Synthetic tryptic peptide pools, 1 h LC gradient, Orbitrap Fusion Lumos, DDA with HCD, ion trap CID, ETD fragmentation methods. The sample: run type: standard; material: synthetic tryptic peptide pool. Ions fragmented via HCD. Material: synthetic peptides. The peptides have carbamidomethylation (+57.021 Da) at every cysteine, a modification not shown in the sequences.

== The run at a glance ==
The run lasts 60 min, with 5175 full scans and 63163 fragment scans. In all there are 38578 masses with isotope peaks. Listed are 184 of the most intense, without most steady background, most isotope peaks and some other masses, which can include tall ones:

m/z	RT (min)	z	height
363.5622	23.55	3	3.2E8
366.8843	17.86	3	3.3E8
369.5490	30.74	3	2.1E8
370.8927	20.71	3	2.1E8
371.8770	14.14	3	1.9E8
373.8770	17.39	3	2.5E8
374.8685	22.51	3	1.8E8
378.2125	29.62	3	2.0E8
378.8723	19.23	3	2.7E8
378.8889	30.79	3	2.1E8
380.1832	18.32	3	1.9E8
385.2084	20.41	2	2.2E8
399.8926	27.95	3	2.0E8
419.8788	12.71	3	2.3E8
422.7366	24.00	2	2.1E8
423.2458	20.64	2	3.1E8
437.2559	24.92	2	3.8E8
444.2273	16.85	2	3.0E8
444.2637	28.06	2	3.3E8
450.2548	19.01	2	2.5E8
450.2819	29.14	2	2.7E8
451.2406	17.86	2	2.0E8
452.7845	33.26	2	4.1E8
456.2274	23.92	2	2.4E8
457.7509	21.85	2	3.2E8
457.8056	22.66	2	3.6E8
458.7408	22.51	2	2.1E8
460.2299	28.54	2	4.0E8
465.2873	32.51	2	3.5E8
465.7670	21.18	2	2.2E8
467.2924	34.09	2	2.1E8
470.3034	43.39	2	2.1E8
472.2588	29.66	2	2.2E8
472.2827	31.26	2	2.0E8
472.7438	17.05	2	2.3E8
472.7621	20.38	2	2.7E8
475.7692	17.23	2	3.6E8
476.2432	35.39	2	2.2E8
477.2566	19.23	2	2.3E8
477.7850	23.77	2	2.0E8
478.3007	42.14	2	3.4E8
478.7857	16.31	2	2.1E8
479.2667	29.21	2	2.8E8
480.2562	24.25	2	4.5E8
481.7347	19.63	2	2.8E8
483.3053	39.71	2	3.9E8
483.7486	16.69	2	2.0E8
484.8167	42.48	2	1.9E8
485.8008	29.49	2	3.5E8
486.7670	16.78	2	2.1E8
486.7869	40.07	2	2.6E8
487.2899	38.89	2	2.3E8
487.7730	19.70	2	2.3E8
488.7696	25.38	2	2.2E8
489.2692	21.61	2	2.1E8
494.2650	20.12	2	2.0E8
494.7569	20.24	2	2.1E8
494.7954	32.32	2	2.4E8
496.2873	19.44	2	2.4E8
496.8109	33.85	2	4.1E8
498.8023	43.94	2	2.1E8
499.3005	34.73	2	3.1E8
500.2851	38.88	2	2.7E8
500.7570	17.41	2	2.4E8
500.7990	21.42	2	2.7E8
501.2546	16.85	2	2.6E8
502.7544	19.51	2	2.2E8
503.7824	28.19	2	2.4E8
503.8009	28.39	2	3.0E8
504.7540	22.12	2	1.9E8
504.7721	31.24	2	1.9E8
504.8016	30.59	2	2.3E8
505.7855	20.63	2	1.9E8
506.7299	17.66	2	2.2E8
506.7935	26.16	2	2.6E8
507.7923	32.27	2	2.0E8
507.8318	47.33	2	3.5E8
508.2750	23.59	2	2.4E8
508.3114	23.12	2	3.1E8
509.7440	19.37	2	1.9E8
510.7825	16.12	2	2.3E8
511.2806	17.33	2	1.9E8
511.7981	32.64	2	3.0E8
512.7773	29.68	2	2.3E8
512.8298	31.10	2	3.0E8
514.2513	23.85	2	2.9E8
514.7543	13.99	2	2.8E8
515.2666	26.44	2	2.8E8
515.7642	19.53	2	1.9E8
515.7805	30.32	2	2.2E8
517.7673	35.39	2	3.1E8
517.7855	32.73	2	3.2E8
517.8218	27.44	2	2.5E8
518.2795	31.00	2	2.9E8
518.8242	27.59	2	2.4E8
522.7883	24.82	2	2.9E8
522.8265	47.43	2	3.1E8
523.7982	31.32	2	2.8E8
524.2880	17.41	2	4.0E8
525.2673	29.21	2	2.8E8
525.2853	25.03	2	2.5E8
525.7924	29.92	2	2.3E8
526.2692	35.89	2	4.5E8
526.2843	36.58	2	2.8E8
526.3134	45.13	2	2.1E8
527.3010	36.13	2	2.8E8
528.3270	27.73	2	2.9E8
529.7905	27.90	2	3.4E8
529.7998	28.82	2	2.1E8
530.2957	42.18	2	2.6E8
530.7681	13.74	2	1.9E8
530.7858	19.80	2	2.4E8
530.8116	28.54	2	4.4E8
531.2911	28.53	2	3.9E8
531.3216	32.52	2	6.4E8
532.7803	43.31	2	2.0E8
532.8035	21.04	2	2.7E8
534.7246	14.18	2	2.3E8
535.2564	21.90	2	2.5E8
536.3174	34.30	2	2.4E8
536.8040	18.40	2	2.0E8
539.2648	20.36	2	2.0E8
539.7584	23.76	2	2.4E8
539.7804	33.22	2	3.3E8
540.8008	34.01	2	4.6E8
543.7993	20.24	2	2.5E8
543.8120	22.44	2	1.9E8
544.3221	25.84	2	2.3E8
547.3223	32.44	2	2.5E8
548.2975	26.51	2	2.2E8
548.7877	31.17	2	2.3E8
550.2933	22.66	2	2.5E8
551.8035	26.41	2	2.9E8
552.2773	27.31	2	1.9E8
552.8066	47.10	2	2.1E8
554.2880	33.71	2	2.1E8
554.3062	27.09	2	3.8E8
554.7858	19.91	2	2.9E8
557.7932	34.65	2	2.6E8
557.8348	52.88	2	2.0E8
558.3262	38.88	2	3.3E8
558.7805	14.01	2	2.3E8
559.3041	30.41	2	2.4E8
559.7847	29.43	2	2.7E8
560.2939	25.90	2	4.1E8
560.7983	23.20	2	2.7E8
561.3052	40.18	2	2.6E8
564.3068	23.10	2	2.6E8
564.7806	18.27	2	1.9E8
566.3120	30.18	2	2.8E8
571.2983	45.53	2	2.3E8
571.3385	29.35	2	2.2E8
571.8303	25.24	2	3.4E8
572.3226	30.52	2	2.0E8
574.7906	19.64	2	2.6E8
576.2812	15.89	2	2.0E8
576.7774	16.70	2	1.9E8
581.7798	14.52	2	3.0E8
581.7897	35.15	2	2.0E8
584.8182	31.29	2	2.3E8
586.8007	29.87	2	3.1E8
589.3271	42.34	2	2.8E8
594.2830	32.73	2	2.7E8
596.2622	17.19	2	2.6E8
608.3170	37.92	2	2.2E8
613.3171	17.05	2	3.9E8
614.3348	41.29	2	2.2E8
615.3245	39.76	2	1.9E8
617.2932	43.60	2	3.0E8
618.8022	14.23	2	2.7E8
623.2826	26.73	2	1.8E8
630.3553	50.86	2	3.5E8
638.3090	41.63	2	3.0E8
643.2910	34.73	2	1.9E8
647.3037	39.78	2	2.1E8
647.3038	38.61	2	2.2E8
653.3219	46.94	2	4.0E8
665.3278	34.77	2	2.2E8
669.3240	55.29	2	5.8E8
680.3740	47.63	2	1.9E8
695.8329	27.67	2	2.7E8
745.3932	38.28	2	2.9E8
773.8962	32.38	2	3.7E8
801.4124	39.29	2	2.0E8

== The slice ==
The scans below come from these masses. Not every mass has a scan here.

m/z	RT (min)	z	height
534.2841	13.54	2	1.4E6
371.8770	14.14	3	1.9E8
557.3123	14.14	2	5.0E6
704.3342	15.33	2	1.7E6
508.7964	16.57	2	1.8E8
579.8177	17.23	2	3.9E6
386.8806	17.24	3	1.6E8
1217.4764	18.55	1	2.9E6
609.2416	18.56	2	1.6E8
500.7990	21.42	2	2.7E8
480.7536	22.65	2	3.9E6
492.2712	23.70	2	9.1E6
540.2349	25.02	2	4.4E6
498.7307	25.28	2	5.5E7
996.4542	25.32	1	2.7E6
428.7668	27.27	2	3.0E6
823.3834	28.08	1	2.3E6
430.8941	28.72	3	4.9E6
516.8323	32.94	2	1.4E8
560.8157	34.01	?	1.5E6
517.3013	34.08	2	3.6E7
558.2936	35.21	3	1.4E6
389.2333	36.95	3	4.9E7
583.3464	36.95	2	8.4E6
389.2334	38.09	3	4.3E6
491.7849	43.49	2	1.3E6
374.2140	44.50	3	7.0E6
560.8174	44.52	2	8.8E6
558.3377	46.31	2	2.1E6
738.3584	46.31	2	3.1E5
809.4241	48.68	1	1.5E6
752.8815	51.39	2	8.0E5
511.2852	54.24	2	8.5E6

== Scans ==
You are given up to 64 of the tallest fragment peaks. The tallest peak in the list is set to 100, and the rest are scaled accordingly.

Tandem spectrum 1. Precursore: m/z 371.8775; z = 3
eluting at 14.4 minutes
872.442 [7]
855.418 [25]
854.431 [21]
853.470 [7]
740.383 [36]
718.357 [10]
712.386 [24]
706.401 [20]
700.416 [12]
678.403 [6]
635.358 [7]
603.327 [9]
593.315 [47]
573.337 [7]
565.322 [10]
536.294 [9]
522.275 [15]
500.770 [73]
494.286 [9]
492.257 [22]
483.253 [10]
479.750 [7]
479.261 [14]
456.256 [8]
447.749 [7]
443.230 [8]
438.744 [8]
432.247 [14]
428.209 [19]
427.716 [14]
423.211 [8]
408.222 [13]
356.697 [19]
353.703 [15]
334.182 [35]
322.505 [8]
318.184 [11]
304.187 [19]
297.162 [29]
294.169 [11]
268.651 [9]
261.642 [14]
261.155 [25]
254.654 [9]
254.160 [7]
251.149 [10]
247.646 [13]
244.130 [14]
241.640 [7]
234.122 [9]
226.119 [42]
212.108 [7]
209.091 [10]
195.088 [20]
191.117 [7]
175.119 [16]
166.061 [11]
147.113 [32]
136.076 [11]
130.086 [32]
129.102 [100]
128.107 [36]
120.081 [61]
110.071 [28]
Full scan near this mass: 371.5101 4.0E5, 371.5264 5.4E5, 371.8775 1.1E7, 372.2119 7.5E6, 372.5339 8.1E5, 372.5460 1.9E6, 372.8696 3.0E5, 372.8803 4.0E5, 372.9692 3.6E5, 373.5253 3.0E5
Ion assignments: [(147.113, "y1 +K"), (261.155, "y2 +N"), (408.222, "y3 +F"), (479.261, "y4 +A"), (500.770, "y8^2+"), (334.182, "y8^3+"), (251.149, "b2 +IH"), (536.294, "b4 +RE"), (268.651, "b4^2+"), (635.358, "b5 +V"), (318.184, "b5^2+"), (706.401, "b6 +A"), (353.703, "b6^2+"), (853.470, "b7 +F"), (129.102, "y1-H2O"), (130.086, "y1-NH3"), (244.130, "y2-NH3"), (492.257, "y8-NH3^2+"), (678.403, "a6"), (423.211, "internal HRE"), (456.256, "internal REVA"), (522.275, "internal HREV"), (110.071, "imm H"), (120.081, "imm F")]
Plausible peptides:
#1 IHREVAFNK (prob. 99%)

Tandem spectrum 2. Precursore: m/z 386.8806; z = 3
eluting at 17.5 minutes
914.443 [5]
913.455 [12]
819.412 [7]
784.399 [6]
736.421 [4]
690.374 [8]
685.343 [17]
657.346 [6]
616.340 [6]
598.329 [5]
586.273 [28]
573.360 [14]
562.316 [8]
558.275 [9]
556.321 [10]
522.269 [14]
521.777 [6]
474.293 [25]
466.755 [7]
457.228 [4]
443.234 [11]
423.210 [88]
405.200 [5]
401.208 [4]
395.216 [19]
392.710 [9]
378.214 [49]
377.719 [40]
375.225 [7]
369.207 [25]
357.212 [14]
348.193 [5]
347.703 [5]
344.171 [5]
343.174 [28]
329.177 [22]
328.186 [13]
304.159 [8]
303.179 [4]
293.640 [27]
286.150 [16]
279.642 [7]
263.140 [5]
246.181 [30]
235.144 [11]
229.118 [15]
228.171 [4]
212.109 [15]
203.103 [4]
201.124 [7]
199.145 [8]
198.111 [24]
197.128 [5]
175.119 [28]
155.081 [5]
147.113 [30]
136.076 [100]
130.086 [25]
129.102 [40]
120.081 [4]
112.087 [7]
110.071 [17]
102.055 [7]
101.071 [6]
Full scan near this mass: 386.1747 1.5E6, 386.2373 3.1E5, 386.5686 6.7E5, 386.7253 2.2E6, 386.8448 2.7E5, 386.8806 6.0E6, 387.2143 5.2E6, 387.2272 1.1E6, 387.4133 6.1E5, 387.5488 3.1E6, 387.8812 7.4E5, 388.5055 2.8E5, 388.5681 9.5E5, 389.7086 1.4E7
Ion assignments: [(147.113, "y1 +K"), (246.181, "y2 +V"), (375.225, "y3 +E"), (474.293, "y4 +V"), (573.360, "y5 +V"), (736.421, "y6 +Y"), (286.150, "b2 +RE"), (423.210, "b3 +H"), (212.109, "b3^2+"), (586.273, "b4 +Y"), (293.640, "b4^2+"), (685.343, "b5 +V"), (343.174, "b5^2+"), (392.710, "b6^2+ +V"), (913.455, "b7 +E"), (457.228, "b7^2+"), (129.102, "y1-H2O"), (130.086, "y1-NH3"), (228.171, "y2-H2O"), (357.212, "y3-H2O"), (405.200, "b3-H2O"), (203.103, "b3-H2O^2+"), (395.216, "a3"), (558.275, "a4"), (657.346, "a5"), (199.145, "internal VV"), (201.124, "internal VE-CO"), (229.118, "internal VE"), (235.144, "internal YV-CO"), (263.140, "internal YV"), (328.186, "internal VVE"), (102.055, "imm E"), (110.071, "imm H"), (112.087, "imm R-NH3"), (136.076, "imm Y"), (914.443, "b7 13C")]
Plausible peptides:
#1 REHYVVEVK (prob. 99%)

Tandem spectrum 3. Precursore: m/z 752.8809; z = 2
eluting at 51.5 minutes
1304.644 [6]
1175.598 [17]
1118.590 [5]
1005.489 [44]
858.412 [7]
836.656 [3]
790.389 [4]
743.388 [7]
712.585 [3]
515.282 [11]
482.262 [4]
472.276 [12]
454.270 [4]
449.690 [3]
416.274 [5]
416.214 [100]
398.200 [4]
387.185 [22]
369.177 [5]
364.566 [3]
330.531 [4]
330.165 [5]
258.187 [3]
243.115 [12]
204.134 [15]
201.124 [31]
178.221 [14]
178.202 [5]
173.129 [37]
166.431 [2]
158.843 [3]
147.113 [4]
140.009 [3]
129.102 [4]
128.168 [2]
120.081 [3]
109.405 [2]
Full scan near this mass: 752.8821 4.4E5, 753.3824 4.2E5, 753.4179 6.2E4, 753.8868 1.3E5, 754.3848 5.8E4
Ion assignments: [(147.113, "y1 +K"), (204.134, "y2 +G"), (416.214, "y4 +PD"), (515.282, "y5 +V"), (743.388, "y7 +DI"), (858.412, "y8 +D"), (1005.489, "y9 +F"), (1118.590, "y10 +I"), (1175.598, "y11 +G"), (1304.644, "y12 +E"), (201.124, "b2 +SL"), (330.165, "b3 +E"), (387.185, "b4 +G"), (129.102, "y1-H2O"), (398.200, "y4-H2O"), (369.177, "b4-H2O"), (482.262, "b5-H2O"), (173.129, "a2"), (120.081, "imm F")]
Plausible peptides:
#1 SLEGIFDDIVPDGK (prob. 99%)

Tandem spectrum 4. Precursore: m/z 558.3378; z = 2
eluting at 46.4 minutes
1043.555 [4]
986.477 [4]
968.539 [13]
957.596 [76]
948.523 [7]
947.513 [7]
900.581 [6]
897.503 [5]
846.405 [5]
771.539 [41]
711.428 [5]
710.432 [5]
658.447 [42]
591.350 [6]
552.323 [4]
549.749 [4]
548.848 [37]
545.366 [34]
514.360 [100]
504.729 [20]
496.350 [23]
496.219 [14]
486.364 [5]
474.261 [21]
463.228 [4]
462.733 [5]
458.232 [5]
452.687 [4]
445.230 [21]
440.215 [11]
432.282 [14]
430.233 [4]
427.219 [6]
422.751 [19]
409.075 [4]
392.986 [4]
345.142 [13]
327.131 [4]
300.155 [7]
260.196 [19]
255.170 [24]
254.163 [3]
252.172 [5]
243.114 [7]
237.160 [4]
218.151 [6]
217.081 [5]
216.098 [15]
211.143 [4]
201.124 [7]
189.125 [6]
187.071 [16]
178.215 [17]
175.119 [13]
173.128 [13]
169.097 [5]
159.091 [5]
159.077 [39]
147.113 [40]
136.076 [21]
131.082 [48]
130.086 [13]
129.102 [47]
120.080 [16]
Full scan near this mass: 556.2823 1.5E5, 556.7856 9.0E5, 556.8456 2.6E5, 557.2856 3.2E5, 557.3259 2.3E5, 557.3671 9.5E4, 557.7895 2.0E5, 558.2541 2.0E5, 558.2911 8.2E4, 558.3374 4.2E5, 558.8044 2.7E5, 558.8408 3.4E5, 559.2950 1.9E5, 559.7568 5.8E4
Ion assignments: [(147.113, "y1 +K"), (218.151, "y2 +A"), (432.282, "y4 +TL"), (545.366, "y5 +L"), (658.447, "y6 +L"), (771.539, "y7 +L"), (900.581, "y8 +E"), (957.596, "y9 +G"), (159.077, "b2 +SA"), (216.098, "b3 +G"), (345.142, "b4 +E"), (458.232, "b5 +L"), (129.102, "y1-H2O"), (130.086, "y1-NH3"), (201.124, "y2-NH3"), (327.131, "b4-H2O"), (440.215, "b5-H2O"), (131.082, "a2"), (430.233, "a5"), (187.071, "internal GE"), (300.155, "internal GEL")]
Plausible peptides:
#1 SAGELLLTLAK (prob. 99%)

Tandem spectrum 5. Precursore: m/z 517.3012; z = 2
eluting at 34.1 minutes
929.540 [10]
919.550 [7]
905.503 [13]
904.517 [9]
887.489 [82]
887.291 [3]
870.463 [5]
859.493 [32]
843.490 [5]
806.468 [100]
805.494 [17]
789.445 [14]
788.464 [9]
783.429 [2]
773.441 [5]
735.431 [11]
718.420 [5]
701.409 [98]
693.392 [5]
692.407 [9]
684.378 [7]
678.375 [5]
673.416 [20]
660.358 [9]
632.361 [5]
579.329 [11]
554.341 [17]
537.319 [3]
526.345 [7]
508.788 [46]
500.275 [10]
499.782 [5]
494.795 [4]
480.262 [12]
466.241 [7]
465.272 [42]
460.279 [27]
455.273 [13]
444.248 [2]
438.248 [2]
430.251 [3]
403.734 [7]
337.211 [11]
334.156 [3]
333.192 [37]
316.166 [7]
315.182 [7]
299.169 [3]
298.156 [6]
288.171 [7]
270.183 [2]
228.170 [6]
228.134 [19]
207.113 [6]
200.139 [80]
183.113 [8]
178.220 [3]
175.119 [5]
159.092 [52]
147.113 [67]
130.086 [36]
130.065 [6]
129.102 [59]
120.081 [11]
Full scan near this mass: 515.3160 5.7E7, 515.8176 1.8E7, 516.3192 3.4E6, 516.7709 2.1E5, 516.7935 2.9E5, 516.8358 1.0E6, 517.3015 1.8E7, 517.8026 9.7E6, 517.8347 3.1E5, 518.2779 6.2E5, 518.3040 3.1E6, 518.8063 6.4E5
Ion assignments: [(147.113, "y1 +K"), (333.192, "y2 +W"), (480.262, "y3 +F"), (579.329, "y4 +V"), (735.431, "y5 +R"), (806.468, "y6 +A"), (403.734, "y6^2+"), (919.550, "y7 +L"), (460.279, "y7^2+"), (228.134, "b2 +NL"), (299.169, "b3 +A"), (455.273, "b4 +R"), (554.341, "b5 +V"), (701.409, "b6 +F"), (887.489, "b7 +W"), (444.248, "b7^2+"), (129.102, "y1-H2O"), (130.086, "y1-NH3"), (315.182, "y2-H2O"), (316.166, "y2-NH3"), (789.445, "y6-NH3"), (438.248, "b4-NH3"), (537.319, "b5-NH3"), (684.378, "b6-NH3"), (870.463, "b7-NH3"), (200.139, "a2"), (526.345, "a5"), (673.416, "a6"), (859.493, "a7"), (508.788, "prec-NH3^2+"), (334.156, "internal FW"), (120.081, "imm F"), (159.092, "imm W")]
Plausible peptides:
#1 NLARVFWK (prob. 99%)

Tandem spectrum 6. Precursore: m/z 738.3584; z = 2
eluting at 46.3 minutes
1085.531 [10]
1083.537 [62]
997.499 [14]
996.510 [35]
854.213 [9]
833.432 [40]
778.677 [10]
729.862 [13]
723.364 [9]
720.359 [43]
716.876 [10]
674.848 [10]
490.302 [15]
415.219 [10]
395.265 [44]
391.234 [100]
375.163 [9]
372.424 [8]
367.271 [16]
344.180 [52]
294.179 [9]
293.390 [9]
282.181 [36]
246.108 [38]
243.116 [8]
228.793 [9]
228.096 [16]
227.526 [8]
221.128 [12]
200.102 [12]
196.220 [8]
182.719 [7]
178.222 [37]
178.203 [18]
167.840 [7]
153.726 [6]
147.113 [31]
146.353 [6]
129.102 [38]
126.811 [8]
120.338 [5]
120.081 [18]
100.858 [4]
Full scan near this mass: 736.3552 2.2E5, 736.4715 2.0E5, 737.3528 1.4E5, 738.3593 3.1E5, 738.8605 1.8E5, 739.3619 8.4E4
Ion assignments: [(147.113, "y1 +K"), (294.179, "y2 +F"), (391.234, "y3 +P"), (490.302, "y4 +V"), (720.359, "y6 +DD"), (833.432, "y7 +L"), (996.510, "y8 +Y"), (1083.537, "y9 +S"), (246.108, "b3 +SGT"), (129.102, "y1-H2O"), (228.096, "b3-H2O"), (375.163, "b4-H2O"), (120.081, "imm F"), (997.499, "y8 13C")]
Plausible peptides:
#1 SGTFSYLDDVPFK (prob. 99%)

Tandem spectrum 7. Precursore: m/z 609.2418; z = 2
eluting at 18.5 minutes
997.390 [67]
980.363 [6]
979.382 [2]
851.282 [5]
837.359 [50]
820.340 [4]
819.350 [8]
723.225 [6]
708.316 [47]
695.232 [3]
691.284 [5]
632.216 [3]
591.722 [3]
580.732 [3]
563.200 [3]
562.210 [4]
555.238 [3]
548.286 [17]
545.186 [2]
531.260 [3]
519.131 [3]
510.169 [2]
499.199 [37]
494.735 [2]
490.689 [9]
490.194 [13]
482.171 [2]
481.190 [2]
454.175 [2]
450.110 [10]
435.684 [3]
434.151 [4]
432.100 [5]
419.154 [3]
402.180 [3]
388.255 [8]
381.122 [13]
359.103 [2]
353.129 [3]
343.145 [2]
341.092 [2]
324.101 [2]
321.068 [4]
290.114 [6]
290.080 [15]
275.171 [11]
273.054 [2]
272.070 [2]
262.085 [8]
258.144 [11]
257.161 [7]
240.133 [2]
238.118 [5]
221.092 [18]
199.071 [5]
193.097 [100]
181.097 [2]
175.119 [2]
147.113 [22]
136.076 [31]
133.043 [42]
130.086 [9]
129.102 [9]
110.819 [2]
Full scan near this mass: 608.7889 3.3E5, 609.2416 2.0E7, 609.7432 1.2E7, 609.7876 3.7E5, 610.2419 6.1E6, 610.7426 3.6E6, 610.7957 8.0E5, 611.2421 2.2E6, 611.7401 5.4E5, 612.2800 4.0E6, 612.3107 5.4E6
Ion assignments: [(147.113, "y1 +K"), (275.171, "y2 +Q"), (388.255, "y3 +L"), (548.286, "y4 +C"), (708.316, "y5 +C"), (837.359, "y6 +E"), (997.390, "y7 +C"), (499.199, "y7^2+"), (580.732, "y8^2+ +Y"), (221.092, "b2 +GY"), (381.122, "b3 +C"), (510.169, "b4 +E"), (129.102, "y1-H2O"), (130.086, "y1-NH3"), (257.161, "y2-H2O"), (258.144, "y2-NH3"), (531.260, "y4-NH3"), (691.284, "y5-NH3"), (819.350, "y6-H2O"), (820.340, "y6-NH3"), (979.382, "y7-H2O"), (980.363, "y7-NH3"), (490.194, "y7-H2O^2+"), (490.689, "y7-NH3^2+"), (193.097, "a2"), (353.129, "a3"), (482.171, "a4"), (262.085, "internal CE-CO"), (272.070, "internal CE-H2O"), (290.080, "internal CE"), (321.068, "internal CC"), (324.101, "internal YC"), (402.180, "internal CLQ"), (432.100, "internal CEC-H2O"), (434.151, "internal CCL"), (450.110, "internal CEC"), (562.210, "internal CCLQ"), (563.200, "internal ECCL"), (133.043, "imm C(cam)"), (136.076, "imm Y")]
Plausible peptides:
#1 GYCECCLQK (prob. 99%)

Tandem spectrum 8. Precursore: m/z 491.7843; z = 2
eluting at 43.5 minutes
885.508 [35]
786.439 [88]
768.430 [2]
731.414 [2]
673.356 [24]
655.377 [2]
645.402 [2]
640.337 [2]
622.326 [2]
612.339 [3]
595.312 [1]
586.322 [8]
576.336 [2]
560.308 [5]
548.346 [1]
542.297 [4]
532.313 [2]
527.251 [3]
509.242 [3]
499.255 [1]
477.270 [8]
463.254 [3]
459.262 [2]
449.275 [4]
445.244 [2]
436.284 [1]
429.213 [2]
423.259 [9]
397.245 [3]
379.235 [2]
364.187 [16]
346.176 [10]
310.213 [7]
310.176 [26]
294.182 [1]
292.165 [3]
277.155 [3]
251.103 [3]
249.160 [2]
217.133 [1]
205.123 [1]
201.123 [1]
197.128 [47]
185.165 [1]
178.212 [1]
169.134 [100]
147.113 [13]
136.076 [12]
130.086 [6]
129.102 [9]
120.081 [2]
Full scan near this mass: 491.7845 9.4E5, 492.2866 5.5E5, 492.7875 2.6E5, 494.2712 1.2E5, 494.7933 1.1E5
Ion assignments: [(147.113, "y1 +K"), (310.176, "y2 +Y"), (423.259, "y3 +L"), (586.322, "y4 +Y"), (673.356, "y5 +S"), (786.439, "y6 +L"), (885.508, "y7 +V"), (197.128, "b2 +PV"), (310.213, "b3 +L"), (397.245, "b4 +S"), (560.308, "b5 +Y"), (129.102, "y1-H2O"), (130.086, "y1-NH3"), (292.165, "y2-H2O"), (768.430, "y6-H2O"), (379.235, "b4-H2O"), (542.297, "b5-H2O"), (655.377, "b6-H2O"), (169.134, "a2"), (532.313, "a5"), (201.123, "internal LS"), (249.160, "internal YL-CO"), (251.103, "internal SY"), (277.155, "internal YL"), (346.176, "internal LSY-H2O"), (364.187, "internal LSY"), (463.254, "internal VLSY"), (477.270, "internal LSYL"), (527.251, "internal SYLY"), (136.076, "imm Y")]
Plausible peptides:
#1 PVLSYLYK (prob. 99%)

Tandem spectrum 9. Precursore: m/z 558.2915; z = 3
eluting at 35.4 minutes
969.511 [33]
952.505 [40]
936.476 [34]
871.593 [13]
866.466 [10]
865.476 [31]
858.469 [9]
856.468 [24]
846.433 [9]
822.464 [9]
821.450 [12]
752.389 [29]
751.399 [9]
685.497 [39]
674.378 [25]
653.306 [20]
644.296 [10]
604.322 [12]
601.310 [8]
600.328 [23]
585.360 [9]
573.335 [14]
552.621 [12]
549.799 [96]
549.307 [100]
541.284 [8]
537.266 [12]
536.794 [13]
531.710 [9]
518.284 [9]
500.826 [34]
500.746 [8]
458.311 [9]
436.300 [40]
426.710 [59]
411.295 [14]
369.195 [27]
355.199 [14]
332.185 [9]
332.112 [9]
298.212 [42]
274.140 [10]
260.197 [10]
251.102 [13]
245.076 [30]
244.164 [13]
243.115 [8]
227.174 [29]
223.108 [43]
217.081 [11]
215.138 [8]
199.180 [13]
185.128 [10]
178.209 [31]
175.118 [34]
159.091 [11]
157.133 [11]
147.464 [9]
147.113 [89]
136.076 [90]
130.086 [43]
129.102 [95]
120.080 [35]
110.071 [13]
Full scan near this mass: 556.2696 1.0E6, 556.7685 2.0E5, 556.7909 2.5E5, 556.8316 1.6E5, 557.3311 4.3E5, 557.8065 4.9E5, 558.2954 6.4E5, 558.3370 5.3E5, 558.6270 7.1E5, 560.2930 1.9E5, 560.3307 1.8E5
Ion assignments: [(175.118, "y1 +R"), (458.311, "y4 +AVI"), (573.335, "y5 +D"), (674.378, "y6 +T"), (821.450, "y7 +F"), (936.476, "y8 +D"), (537.266, "y9^2+ +H"), (600.328, "b5"), (369.195, "b6^2+ +H"), (426.710, "b7^2+ +D"), (552.621, "prec-NH3^3+"), (110.071, "imm H"), (120.080, "imm F"), (822.464, "y7 13C")]
Plausible peptides:
#1 ACRLVHDFTDAVIR (prob. 99%)

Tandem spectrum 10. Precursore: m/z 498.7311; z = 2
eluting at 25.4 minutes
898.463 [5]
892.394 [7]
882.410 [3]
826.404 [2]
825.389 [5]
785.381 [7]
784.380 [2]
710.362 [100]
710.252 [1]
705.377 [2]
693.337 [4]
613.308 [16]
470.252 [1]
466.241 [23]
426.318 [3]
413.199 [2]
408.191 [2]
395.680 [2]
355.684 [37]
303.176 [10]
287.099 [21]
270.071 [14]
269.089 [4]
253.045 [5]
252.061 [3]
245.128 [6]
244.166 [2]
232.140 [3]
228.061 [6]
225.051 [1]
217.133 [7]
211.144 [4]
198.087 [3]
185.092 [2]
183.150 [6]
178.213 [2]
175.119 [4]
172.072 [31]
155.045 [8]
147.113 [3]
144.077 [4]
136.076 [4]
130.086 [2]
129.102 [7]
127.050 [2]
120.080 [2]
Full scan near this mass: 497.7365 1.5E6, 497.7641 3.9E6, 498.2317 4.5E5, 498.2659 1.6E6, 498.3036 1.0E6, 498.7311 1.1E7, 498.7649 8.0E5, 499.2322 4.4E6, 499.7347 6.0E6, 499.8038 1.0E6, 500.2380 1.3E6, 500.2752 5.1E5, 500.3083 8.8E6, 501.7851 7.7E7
Ion assignments: [(175.119, "y1 +R"), (232.140, "y2 +G"), (303.176, "y3 +A"), (466.241, "y4 +Y"), (613.308, "y5 +F"), (710.362, "y6 +P"), (355.684, "y6^2+"), (825.389, "y7 +D"), (413.199, "y7^2+"), (882.410, "y8 +G"), (172.072, "b2 +NG"), (287.099, "b3 +D"), (693.337, "y6-NH3"), (155.045, "b2-NH3"), (269.089, "b3-H2O"), (270.071, "b3-NH3"), (144.077, "a2"), (217.133, "internal PF-CO"), (245.128, "internal PF"), (408.191, "internal PFY"), (120.080, "imm F"), (136.076, "imm Y"), (826.404, "y7 13C")]
Plausible peptides:
#1 NGDPFYAGR (prob. 99%)

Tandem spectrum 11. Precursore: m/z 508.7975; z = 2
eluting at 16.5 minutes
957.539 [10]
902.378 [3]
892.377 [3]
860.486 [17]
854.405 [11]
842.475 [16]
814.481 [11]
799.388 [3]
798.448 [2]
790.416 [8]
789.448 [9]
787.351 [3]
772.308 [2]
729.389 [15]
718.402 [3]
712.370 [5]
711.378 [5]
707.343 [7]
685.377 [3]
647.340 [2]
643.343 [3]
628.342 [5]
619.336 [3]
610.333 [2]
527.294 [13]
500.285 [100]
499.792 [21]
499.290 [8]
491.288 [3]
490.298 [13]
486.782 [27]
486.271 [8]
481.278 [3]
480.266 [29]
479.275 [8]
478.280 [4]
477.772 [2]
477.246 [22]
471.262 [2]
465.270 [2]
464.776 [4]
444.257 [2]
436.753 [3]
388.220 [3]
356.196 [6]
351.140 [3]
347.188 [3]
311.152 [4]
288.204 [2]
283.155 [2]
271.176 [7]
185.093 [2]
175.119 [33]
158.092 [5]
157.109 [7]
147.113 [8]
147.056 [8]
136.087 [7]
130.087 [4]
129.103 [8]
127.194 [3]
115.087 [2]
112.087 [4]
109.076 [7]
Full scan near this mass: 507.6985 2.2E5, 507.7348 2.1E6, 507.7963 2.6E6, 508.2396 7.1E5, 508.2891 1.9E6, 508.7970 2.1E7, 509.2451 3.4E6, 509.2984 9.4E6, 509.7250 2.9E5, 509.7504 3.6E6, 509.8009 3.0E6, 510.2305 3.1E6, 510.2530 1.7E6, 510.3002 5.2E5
Ion assignments: [(175.119, "y1 +R"), (288.204, "y2 +L"), (490.298, "y4 +TT"), (619.336, "y5 +E"), (789.448, "y7 +AV"), (860.486, "y8 +A"), (527.294, "b5"), (628.342, "b6 +T"), (729.389, "b7 +T"), (842.475, "b8 +L"), (157.109, "y1-H2O"), (158.092, "y1-NH3"), (271.176, "y2-NH3"), (610.333, "b6-H2O"), (711.378, "b7-H2O"), (712.370, "b7-NH3"), (356.196, "b7-H2O^2+"), (814.481, "a8"), (499.792, "prec-H2O^2+"), (500.285, "prec-NH3^2+"), (112.087, "imm R-NH3")]
Plausible peptides:
#1 RAAVETTLR (prob. 99%)

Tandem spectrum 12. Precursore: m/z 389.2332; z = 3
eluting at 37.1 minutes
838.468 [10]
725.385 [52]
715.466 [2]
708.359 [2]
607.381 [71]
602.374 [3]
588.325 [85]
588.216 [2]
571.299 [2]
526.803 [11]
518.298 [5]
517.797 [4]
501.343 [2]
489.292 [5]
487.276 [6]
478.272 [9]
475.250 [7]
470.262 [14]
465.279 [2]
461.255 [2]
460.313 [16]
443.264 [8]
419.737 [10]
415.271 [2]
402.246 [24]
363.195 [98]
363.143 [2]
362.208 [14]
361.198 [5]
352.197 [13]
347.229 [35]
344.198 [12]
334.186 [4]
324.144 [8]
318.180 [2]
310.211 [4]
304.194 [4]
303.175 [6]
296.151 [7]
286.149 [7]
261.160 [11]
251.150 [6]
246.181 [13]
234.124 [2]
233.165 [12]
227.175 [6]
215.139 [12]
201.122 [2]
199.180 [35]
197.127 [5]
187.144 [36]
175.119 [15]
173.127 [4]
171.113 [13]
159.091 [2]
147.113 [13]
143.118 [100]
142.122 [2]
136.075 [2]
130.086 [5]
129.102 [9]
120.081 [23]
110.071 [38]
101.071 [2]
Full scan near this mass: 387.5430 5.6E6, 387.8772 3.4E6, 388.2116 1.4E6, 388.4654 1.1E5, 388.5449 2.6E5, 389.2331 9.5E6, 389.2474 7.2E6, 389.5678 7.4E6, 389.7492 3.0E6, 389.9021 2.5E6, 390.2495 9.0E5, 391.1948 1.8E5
Ion assignments: [(175.119, "y1 +R"), (303.175, "y2 +Q"), (402.246, "y3 +V"), (588.325, "y4 +W"), (725.385, "y5 +H"), (363.195, "y5^2+"), (838.468, "y6 +I"), (419.737, "y6^2+"), (470.262, "y7^2+ +T"), (526.803, "y8^2+ +L"), (227.175, "b2 +LL"), (286.149, "y2-NH3"), (571.299, "y4-NH3"), (708.359, "y5-NH3"), (461.255, "y7-H2O^2+"), (517.797, "y8-H2O^2+"), (310.211, "b3-H2O"), (199.180, "a2"), (187.144, "internal LT-CO"), (197.127, "internal LT-H2O"), (215.139, "internal LT"), (251.150, "internal IH"), (296.151, "internal HW-CO"), (324.144, "internal HW"), (334.186, "internal TIH-H2O"), (352.197, "internal TIH"), (465.279, "internal LTIH"), (101.071, "imm Q"), (110.071, "imm H"), (159.091, "imm W"), (518.298, "y8-H2O^2+ 13C")]
Plausible peptides:
#1 LLTIHWVQR (prob. 99%)

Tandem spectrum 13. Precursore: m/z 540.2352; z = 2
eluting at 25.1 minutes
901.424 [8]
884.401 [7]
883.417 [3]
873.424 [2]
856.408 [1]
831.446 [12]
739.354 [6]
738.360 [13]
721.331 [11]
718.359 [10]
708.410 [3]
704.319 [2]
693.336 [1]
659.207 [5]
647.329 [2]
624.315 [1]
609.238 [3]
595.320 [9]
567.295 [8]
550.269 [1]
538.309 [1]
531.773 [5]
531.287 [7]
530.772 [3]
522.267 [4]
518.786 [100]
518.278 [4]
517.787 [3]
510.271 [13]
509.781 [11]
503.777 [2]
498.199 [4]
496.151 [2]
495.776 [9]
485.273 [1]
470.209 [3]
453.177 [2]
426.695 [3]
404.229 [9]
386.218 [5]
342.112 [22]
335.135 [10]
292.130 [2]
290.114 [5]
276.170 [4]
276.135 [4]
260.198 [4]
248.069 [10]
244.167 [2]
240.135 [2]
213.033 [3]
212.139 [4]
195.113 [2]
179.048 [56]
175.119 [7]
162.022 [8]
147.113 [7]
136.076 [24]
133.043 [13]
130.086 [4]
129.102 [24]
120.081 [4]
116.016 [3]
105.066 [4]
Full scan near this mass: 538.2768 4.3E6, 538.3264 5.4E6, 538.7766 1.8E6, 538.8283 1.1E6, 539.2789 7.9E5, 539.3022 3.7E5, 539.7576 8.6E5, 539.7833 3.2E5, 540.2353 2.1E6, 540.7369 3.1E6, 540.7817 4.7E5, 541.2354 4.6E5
Ion assignments: [(179.048, "y1 +C"), (342.112, "y2 +Y"), (276.170, "b2 +KF"), (404.229, "b3 +Q"), (567.295, "b4 +Y"), (624.315, "b5 +G"), (738.360, "b6 +N"), (901.424, "b7 +Y"), (496.151, "y4-NH3"), (659.207, "y5-NH3"), (386.218, "b3-H2O"), (550.269, "b4-NH3"), (721.331, "b6-NH3"), (883.417, "b7-H2O"), (884.401, "b7-NH3"), (873.424, "a7"), (335.135, "internal YGN"), (498.199, "internal YGNY"), (120.081, "imm F"), (133.043, "imm C(cam)"), (136.076, "imm Y"), (739.354, "b6 13C")]
Plausible peptides:
#1 KFQYGNYC (prob. 99%)

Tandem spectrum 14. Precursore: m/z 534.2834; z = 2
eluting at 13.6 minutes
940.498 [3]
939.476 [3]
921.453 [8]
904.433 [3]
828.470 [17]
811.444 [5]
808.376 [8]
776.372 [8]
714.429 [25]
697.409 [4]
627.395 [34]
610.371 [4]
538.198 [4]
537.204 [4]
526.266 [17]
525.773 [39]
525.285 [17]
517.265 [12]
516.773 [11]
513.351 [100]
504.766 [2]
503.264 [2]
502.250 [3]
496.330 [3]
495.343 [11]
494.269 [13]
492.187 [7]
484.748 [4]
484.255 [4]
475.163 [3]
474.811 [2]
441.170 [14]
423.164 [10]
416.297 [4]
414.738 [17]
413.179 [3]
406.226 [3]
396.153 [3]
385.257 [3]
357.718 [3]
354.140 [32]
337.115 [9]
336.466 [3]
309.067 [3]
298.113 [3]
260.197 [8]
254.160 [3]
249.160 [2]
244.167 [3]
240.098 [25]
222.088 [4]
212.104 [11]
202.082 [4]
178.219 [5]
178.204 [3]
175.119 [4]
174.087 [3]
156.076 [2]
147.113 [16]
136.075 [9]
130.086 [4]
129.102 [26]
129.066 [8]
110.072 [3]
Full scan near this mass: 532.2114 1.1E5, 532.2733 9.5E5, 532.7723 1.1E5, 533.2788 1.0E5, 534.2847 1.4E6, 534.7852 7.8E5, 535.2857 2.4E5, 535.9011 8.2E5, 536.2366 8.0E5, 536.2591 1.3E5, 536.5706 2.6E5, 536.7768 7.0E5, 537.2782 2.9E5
Ion assignments: [(147.113, "y1 +K"), (260.197, "y2 +L"), (416.297, "y3 +R"), (513.351, "y4 +P"), (627.395, "y5 +N"), (714.429, "y6 +S"), (357.718, "y6^2+"), (828.470, "y7 +N"), (414.738, "y7^2+"), (240.098, "b2 +(-17.03)-QQ"), (354.140, "b3 +N"), (441.170, "b4 +S"), (808.376, "b7 +NPR"), (921.453, "b8 +L"), (129.102, "y1-H2O"), (130.086, "y1-NH3"), (495.343, "y4-H2O"), (496.330, "y4-NH3"), (610.371, "y5-NH3"), (811.444, "y7-NH3"), (406.226, "y7-NH3^2+"), (222.088, "b2-H2O"), (337.115, "b3-NH3"), (423.164, "b4-H2O"), (537.204, "b5-H2O"), (904.433, "b8-NH3"), (212.104, "a2"), (413.179, "a4"), (525.285, "prec-H2O^2+"), (525.773, "prec-NH3^2+"), (174.087, "internal NS-CO"), (202.082, "internal NS"), (254.160, "internal PR"), (526.266, "prec-NH3^2+ 13C")]
Plausible peptides:
#1 (-17.03)-QQNSNPRLK (prob. 99%)

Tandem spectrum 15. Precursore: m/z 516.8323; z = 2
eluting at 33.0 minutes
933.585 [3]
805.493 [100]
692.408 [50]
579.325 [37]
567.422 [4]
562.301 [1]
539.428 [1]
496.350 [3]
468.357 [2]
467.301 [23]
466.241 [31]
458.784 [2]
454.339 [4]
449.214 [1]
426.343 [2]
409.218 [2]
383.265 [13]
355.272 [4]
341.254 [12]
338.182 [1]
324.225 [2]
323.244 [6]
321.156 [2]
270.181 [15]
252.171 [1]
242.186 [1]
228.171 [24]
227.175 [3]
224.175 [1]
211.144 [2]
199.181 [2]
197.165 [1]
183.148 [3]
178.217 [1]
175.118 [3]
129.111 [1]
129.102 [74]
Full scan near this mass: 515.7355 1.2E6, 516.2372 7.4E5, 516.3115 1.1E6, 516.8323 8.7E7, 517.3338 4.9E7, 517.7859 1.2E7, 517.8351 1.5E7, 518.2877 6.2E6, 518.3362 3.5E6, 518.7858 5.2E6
Ion assignments: [(175.118, "y1 +R"), (338.182, "y2 +Y"), (409.218, "y3 +A"), (466.241, "y4 +G"), (579.325, "y5 +I"), (692.408, "y6 +L"), (805.493, "y7 +L"), (933.585, "y8 +K"), (467.301, "y8^2+"), (228.171, "b2 +VK"), (341.254, "b3 +L"), (454.339, "b4 +L"), (567.422, "b5 +I"), (321.156, "y2-NH3"), (449.214, "y4-NH3"), (562.301, "y5-NH3"), (458.784, "y8-NH3^2+"), (211.144, "b2-NH3"), (323.244, "b3-H2O"), (324.225, "b3-NH3"), (426.343, "a4"), (539.428, "a5"), (199.181, "internal LL-CO"), (227.175, "internal LL"), (242.186, "internal KL"), (355.272, "internal KLL"), (468.357, "internal KLLI"), (129.111, "imm R")]
Plausible peptides:
#1 VKLLIGAYR (prob. 99%)

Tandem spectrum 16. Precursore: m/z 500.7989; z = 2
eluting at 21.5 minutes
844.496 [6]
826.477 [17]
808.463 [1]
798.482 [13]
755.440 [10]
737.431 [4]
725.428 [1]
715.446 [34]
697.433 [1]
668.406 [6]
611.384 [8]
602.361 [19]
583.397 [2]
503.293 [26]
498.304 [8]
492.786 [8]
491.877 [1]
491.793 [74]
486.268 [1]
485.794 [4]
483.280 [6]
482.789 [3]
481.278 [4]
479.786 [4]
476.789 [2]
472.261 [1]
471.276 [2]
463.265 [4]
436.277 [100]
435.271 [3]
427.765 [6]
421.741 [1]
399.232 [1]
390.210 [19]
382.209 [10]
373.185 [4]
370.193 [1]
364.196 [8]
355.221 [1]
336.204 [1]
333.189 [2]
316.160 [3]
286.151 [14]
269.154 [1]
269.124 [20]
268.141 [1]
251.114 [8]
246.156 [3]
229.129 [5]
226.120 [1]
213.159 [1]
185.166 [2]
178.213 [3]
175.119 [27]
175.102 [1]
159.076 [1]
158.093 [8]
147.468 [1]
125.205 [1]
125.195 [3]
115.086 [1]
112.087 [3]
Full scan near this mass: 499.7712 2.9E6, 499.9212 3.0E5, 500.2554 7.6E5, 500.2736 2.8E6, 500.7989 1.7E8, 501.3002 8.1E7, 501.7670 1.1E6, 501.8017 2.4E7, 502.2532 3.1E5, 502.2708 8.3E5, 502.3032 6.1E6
Ion assignments: [(175.119, "y1 +R"), (246.156, "y2 +A"), (333.189, "y3 +S"), (390.210, "y4 +G"), (503.293, "y5 +L"), (602.361, "y6 +V"), (715.446, "y7 +L"), (436.277, "y8^2+ +R"), (286.151, "b2 +ER"), (399.232, "b3 +L"), (498.304, "b4 +V"), (611.384, "b5 +L"), (668.406, "b6 +G"), (755.440, "b7 +S"), (826.477, "b8 +A"), (158.093, "y1-NH3"), (229.129, "y2-NH3"), (316.160, "y3-NH3"), (373.185, "y4-NH3"), (486.268, "y5-NH3"), (697.433, "y7-H2O"), (427.765, "y8-NH3^2+"), (268.141, "b2-H2O"), (269.124, "b2-NH3"), (382.209, "b3-NH3"), (481.278, "b4-NH3"), (737.431, "b7-H2O"), (808.463, "b8-H2O"), (583.397, "a5"), (798.482, "a8"), (491.793, "prec-H2O^2+"), (159.076, "internal SA"), (185.166, "internal LV-CO"), (213.159, "internal LV"), (112.087, "imm R-NH3")]
Plausible peptides:
#1 ERLVLGSAR (prob. 99%)

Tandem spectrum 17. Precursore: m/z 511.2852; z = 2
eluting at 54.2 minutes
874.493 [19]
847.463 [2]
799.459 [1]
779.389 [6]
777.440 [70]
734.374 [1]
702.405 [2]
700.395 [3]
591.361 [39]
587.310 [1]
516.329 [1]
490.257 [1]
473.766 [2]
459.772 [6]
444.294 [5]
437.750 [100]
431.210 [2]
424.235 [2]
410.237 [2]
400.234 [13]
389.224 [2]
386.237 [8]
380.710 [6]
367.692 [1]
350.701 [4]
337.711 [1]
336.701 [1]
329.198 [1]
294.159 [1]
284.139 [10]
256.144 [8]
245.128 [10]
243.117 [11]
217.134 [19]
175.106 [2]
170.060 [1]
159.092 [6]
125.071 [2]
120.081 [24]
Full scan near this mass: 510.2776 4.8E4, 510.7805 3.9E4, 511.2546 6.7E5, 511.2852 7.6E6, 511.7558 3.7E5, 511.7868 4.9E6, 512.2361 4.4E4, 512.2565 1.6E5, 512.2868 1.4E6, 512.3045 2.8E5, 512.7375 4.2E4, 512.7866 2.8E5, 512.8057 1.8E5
Ion assignments: [(175.106, "y2 +VG"), (444.294, "y4 +RL"), (591.361, "y5 +F"), (777.440, "y6 +W"), (389.224, "y6^2+"), (874.493, "y7 +P"), (437.750, "y7^2+"), (245.128, "b2 +FP"), (431.210, "b3 +W"), (734.374, "b5 +FR"), (367.692, "b5^2+"), (847.463, "b6 +L"), (424.235, "b6^2+"), (473.766, "b7^2+ +V"), (380.710, "y6-NH3^2+"), (217.134, "a2"), (256.144, "internal PW-CO"), (284.139, "internal PW"), (490.257, "internal WFR"), (516.329, "internal FRLV"), (587.310, "internal PWFR"), (700.395, "internal PWFRL"), (799.459, "internal PWFRLV"), (120.081, "imm F"), (159.092, "imm W")]
Plausible peptides:
#1 FPWFRLVG (prob. 99%)

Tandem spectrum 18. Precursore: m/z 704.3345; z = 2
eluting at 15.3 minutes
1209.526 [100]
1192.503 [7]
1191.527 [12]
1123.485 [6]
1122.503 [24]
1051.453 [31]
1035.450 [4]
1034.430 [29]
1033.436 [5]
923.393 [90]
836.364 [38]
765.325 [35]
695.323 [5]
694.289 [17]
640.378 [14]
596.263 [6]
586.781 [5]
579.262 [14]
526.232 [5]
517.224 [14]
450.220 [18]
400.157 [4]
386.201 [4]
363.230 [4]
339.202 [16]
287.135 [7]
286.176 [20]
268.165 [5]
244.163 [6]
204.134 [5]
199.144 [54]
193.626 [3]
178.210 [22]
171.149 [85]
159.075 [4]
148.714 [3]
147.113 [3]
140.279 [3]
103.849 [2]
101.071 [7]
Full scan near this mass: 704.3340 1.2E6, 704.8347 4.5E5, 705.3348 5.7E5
Ion assignments: [(147.113, "y1 +K"), (450.220, "y4 +SSE"), (579.262, "y5 +E"), (694.289, "y6 +D"), (765.325, "y7 +A"), (836.364, "y8 +A"), (923.393, "y9 +S"), (1051.453, "y10 +Q"), (526.232, "y10^2+"), (1122.503, "y11 +A"), (1209.526, "y12 +S"), (199.144, "b2 +VV"), (286.176, "b3 +S"), (1033.436, "y10-H2O"), (1034.430, "y10-NH3"), (517.224, "y10-H2O^2+"), (1192.503, "y12-NH3"), (596.263, "y12-H2O^2+"), (268.165, "b3-H2O"), (339.202, "b4-H2O"), (171.149, "a2"), (695.323, "prec-H2O^2+"), (159.075, "internal SA"), (287.135, "internal SAQ"), (386.201, "internal VSAQ"), (101.071, "imm Q"), (1035.450, "y10-NH3 13C")]
Plausible peptides:
#1 VVSAQSAADESSEK (prob. 99%)

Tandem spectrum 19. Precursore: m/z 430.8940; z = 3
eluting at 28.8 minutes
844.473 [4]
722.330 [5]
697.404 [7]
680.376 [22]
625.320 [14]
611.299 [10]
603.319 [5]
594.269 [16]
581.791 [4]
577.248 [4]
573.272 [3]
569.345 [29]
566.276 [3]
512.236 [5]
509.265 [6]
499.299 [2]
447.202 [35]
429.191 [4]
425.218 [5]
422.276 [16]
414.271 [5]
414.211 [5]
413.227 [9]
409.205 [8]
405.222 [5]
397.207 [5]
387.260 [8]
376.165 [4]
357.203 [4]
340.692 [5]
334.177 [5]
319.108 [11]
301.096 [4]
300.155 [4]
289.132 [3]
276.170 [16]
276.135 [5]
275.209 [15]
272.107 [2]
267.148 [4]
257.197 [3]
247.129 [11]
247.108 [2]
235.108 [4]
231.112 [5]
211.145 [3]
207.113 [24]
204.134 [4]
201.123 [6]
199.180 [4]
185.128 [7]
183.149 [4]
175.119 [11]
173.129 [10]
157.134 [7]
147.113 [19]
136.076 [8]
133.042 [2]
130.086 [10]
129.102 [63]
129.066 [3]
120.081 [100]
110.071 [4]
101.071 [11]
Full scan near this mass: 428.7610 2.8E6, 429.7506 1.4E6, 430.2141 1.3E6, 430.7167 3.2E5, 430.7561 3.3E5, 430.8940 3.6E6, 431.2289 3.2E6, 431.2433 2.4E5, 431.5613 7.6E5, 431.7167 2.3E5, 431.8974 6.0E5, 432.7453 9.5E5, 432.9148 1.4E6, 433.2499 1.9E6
Ion assignments: [(147.113, "y1 +K"), (275.209, "y2 +K"), (422.276, "y3 +F"), (569.345, "y4 +F"), (697.404, "y5 +Q"), (844.473, "y6 +F"), (581.791, "y9^2+ +CSA"), (289.132, "b2 +KC"), (376.165, "b3 +S"), (447.202, "b4 +A"), (594.269, "b5 +F"), (722.330, "b6 +Q"), (129.102, "y1-H2O"), (130.086, "y1-NH3"), (257.197, "y2-H2O"), (680.376, "y5-NH3"), (340.692, "y5-NH3^2+"), (573.272, "y9-NH3^2+"), (272.107, "b2-NH3"), (429.191, "b4-H2O"), (577.248, "b5-NH3"), (566.276, "a5"), (425.218, "prec-NH3^3+"), (276.135, "internal FQ"), (276.170, "internal FK"), (301.096, "internal CSA-H2O"), (319.108, "internal CSA"), (101.071, "imm Q"), (120.081, "imm F"), (133.042, "imm C(cam)")]
Plausible peptides:
#1 KCSAFQFFKK (prob. 99%)

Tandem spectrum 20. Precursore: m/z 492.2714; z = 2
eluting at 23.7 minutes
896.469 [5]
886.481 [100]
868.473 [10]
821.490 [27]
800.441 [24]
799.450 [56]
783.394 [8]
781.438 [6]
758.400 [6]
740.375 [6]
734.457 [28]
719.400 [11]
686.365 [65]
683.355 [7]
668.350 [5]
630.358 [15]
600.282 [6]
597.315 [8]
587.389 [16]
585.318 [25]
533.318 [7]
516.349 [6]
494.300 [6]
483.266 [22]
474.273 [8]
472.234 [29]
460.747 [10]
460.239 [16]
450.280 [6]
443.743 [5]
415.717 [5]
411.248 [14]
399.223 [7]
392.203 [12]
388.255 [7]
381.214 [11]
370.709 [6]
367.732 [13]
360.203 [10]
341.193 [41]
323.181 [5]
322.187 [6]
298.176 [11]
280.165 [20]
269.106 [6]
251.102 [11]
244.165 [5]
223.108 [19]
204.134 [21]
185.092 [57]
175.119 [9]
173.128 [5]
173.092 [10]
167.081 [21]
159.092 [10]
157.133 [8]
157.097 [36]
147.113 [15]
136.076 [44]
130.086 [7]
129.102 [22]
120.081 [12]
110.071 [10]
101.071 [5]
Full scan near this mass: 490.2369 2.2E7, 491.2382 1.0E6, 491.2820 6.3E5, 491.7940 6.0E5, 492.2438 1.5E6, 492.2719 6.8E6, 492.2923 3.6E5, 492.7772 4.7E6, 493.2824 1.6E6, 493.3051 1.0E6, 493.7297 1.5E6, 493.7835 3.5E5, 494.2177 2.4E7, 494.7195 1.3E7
Ion assignments: [(147.113, "y1 +K"), (204.134, "y2 +G"), (341.193, "y3 +H"), (472.234, "y4 +M"), (585.318, "y5 +I"), (686.365, "y6 +T"), (799.450, "y7 +L"), (886.481, "y8 +S"), (443.743, "y8^2+"), (185.092, "b2 +PS"), (298.176, "b3 +L"), (399.223, "b4 +T"), (129.102, "y1-H2O"), (130.086, "y1-NH3"), (323.181, "y3-H2O"), (668.350, "y6-H2O"), (781.438, "y7-H2O"), (868.473, "y8-H2O"), (167.081, "b2-H2O"), (280.165, "b3-H2O"), (381.214, "b4-H2O"), (494.300, "b5-H2O"), (157.097, "a2"), (483.266, "prec-H2O^2+"), (269.106, "internal MH"), (110.071, "imm H"), (800.441, "y7 13C")]
Plausible peptides:
#1 PSLTIMHGK (prob. 99%)

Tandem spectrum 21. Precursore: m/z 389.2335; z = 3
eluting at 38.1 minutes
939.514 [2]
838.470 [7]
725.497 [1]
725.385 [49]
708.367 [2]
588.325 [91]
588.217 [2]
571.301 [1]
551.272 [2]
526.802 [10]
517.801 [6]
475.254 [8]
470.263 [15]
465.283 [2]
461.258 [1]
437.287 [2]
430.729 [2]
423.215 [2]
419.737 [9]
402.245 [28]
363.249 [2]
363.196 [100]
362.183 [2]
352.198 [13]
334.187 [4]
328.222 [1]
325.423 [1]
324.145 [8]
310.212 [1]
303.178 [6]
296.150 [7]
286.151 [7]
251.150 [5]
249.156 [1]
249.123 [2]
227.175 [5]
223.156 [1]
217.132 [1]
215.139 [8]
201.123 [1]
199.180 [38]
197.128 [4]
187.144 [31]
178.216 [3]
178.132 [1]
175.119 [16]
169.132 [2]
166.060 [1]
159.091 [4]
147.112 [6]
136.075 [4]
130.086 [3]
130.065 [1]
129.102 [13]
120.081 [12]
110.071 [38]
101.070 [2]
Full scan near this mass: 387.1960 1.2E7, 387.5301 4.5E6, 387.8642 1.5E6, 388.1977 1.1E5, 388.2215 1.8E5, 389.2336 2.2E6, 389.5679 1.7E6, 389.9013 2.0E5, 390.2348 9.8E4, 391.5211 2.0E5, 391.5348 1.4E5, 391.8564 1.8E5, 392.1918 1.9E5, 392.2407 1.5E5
Same precursor as scan 12. Recurring here: that scan's y3, y4, y5, y5^2+, y6, y6^2+, y7^2+ and y8^2+.
Ion assignments: [(175.119, "y1 +R"), (303.178, "y2 +Q"), (402.245, "y3 +V"), (588.325, "y4 +W"), (725.385, "y5 +H"), (363.196, "y5^2+"), (838.470, "y6 +I"), (419.737, "y6^2+"), (939.514, "y7 +T"), (470.263, "y7^2+"), (526.802, "y8^2+ +L"), (227.175, "b2 +LL"), (328.222, "b3 +T"), (286.151, "y2-NH3"), (571.301, "y4-NH3"), (461.258, "y7-H2O^2+"), (517.801, "y8-H2O^2+"), (310.212, "b3-H2O"), (199.180, "a2"), (187.144, "internal LT-CO"), (197.128, "internal LT-H2O"), (215.139, "internal LT"), (223.156, "internal IH-CO"), (251.150, "internal IH"), (296.150, "internal HW-CO"), (324.145, "internal HW"), (334.187, "internal TIH-H2O"), (352.198, "internal TIH"), (423.215, "internal HWV"), (465.283, "internal LTIH"), (551.272, "internal HWVQ"), (101.070, "imm Q"), (110.071, "imm H"), (159.091, "imm W")]
Plausible peptides:
#1 LLTIHWVQR (prob. 99%)

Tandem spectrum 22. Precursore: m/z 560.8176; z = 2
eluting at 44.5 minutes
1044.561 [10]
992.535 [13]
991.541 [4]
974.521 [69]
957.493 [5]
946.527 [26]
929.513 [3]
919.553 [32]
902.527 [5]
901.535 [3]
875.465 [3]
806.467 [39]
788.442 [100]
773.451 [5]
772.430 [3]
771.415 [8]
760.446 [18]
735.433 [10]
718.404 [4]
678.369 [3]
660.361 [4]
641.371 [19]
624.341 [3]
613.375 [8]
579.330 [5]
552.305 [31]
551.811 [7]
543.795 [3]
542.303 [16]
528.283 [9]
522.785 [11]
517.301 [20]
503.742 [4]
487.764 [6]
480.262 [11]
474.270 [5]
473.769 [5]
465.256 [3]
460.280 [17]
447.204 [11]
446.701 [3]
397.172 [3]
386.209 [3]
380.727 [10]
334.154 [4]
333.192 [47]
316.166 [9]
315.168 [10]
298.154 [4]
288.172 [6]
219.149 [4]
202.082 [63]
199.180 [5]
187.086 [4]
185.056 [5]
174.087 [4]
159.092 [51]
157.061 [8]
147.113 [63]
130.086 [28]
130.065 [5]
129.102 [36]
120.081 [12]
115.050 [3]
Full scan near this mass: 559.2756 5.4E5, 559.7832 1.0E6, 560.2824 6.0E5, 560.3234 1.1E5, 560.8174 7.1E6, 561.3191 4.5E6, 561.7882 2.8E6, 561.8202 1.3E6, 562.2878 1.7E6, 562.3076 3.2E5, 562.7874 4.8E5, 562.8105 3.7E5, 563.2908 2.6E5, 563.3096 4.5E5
Compared with scan 5, the neutral mass is about 87.03 Da heavier. The peaks in common include that scan's y1, y2, y3, y4, y5, y6, y7 and y7^2+. Shifted by that mass: that scan's b2 to 315.168 (b3 here), b4 to 542.303 (b5 here), b5 to 641.371 (b6 here), b6 to 788.442 (b7 here), b7 to 974.521 (b8 here).
Ion assignments: [(147.113, "y1 +K"), (333.192, "y2 +W"), (480.262, "y3 +F"), (579.330, "y4 +V"), (735.433, "y5 +R"), (806.467, "y6 +A"), (919.553, "y7 +L"), (460.280, "y7^2+"), (517.301, "y8^2+ +N"), (202.082, "b2 +SN"), (315.168, "b3 +L"), (542.303, "b5 +AR"), (641.371, "b6 +V"), (788.442, "b7 +F"), (974.521, "b8 +W"), (487.764, "b8^2+"), (129.102, "y1-H2O"), (130.086, "y1-NH3"), (316.166, "y2-NH3"), (718.404, "y5-NH3"), (902.527, "y7-NH3"), (185.056, "b2-NH3"), (624.341, "b6-NH3"), (771.415, "b7-NH3"), (957.493, "b8-NH3"), (174.087, "a2"), (613.375, "a6"), (760.446, "a7"), (946.527, "a8"), (551.811, "prec-H2O^2+"), (552.305, "prec-NH3^2+"), (334.154, "internal FW"), (120.081, "imm F"), (159.092, "imm W"), (772.430, "b7-NH3 13C")]
Plausible peptides:
#1 SNLARVFWK (prob. 99%)

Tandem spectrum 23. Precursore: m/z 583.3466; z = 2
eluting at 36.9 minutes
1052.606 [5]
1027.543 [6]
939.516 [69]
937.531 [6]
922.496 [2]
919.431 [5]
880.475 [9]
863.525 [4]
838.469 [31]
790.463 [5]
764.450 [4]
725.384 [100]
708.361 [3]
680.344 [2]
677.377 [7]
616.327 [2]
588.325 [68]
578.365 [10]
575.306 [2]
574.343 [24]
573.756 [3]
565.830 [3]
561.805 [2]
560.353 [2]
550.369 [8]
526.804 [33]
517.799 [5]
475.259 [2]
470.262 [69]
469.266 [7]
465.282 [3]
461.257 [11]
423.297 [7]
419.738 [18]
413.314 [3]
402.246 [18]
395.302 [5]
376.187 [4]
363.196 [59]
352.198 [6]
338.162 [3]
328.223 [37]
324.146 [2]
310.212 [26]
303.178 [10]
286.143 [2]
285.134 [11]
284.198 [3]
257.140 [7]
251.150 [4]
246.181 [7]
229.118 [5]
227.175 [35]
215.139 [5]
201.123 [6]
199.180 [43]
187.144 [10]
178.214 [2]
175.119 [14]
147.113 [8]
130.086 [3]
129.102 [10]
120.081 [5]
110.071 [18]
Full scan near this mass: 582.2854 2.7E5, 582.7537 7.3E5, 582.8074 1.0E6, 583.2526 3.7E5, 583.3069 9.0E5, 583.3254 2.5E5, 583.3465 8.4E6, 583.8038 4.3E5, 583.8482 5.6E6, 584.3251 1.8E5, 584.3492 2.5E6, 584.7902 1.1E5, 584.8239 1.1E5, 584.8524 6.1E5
Same neutral mass as scan 21, at another charge. Shared peaks include scan 21's y4, y5, y5^2+, y6, y6^2+, y7, y7^2+ and y8^2+.
Ion assignments: [(175.119, "y1 +R"), (303.178, "y2 +Q"), (402.246, "y3 +V"), (588.325, "y4 +W"), (725.384, "y5 +H"), (363.196, "y5^2+"), (838.469, "y6 +I"), (419.738, "y6^2+"), (939.516, "y7 +T"), (470.262, "y7^2+"), (1052.606, "y8 +L"), (526.804, "y8^2+"), (227.175, "b2 +LL"), (328.223, "b3 +T"), (578.365, "b5 +IH"), (764.450, "b6 +W"), (708.361, "y5-NH3"), (922.496, "y7-NH3"), (461.257, "y7-H2O^2+"), (517.799, "y8-H2O^2+"), (310.212, "b3-H2O"), (423.297, "b4-H2O"), (560.353, "b5-H2O"), (199.180, "a2"), (550.369, "a5"), (574.343, "prec-H2O^2+"), (187.144, "internal LT-CO"), (215.139, "internal LT"), (251.150, "internal IH"), (324.146, "internal HW"), (352.198, "internal TIH"), (465.282, "internal LTIH"), (110.071, "imm H")]
Plausible peptides:
#1 LLTIHWVQR (prob. 99%)

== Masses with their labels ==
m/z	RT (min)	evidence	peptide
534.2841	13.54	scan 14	(-17.03)-QQNSNPRLK
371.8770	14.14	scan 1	IHREVAFNK
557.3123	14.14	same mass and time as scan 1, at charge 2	IHREVAFNK
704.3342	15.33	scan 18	VVSAQSAADESSEK
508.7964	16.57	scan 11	RAAVETTLR
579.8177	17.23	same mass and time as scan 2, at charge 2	REHYVVEVK
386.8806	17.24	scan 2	REHYVVEVK
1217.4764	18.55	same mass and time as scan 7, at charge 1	GYCECCLQK
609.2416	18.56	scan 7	GYCECCLQK
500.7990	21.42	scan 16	ERLVLGSAR
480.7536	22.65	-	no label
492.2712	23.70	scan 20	PSLTIMHGK
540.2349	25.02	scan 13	KFQYGNYC
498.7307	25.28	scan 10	NGDPFYAGR
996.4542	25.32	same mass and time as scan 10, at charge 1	NGDPFYAGR
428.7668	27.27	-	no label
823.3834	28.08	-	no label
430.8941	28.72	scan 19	KCSAFQFFKK
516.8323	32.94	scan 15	VKLLIGAYR
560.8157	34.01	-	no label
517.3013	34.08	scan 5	NLARVFWK
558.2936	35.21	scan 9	ACRLVHDFTDAVIR
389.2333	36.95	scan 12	LLTIHWVQR
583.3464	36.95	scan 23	LLTIHWVQR
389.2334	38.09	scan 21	LLTIHWVQR
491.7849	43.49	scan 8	PVLSYLYK
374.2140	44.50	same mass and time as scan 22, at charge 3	SNLARVFWK
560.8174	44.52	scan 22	SNLARVFWK
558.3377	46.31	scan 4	SAGELLLTLAK
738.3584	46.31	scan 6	SGTFSYLDDVPFK
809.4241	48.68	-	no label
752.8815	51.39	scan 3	SLEGIFDDIVPDGK
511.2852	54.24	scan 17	FPWFRLVG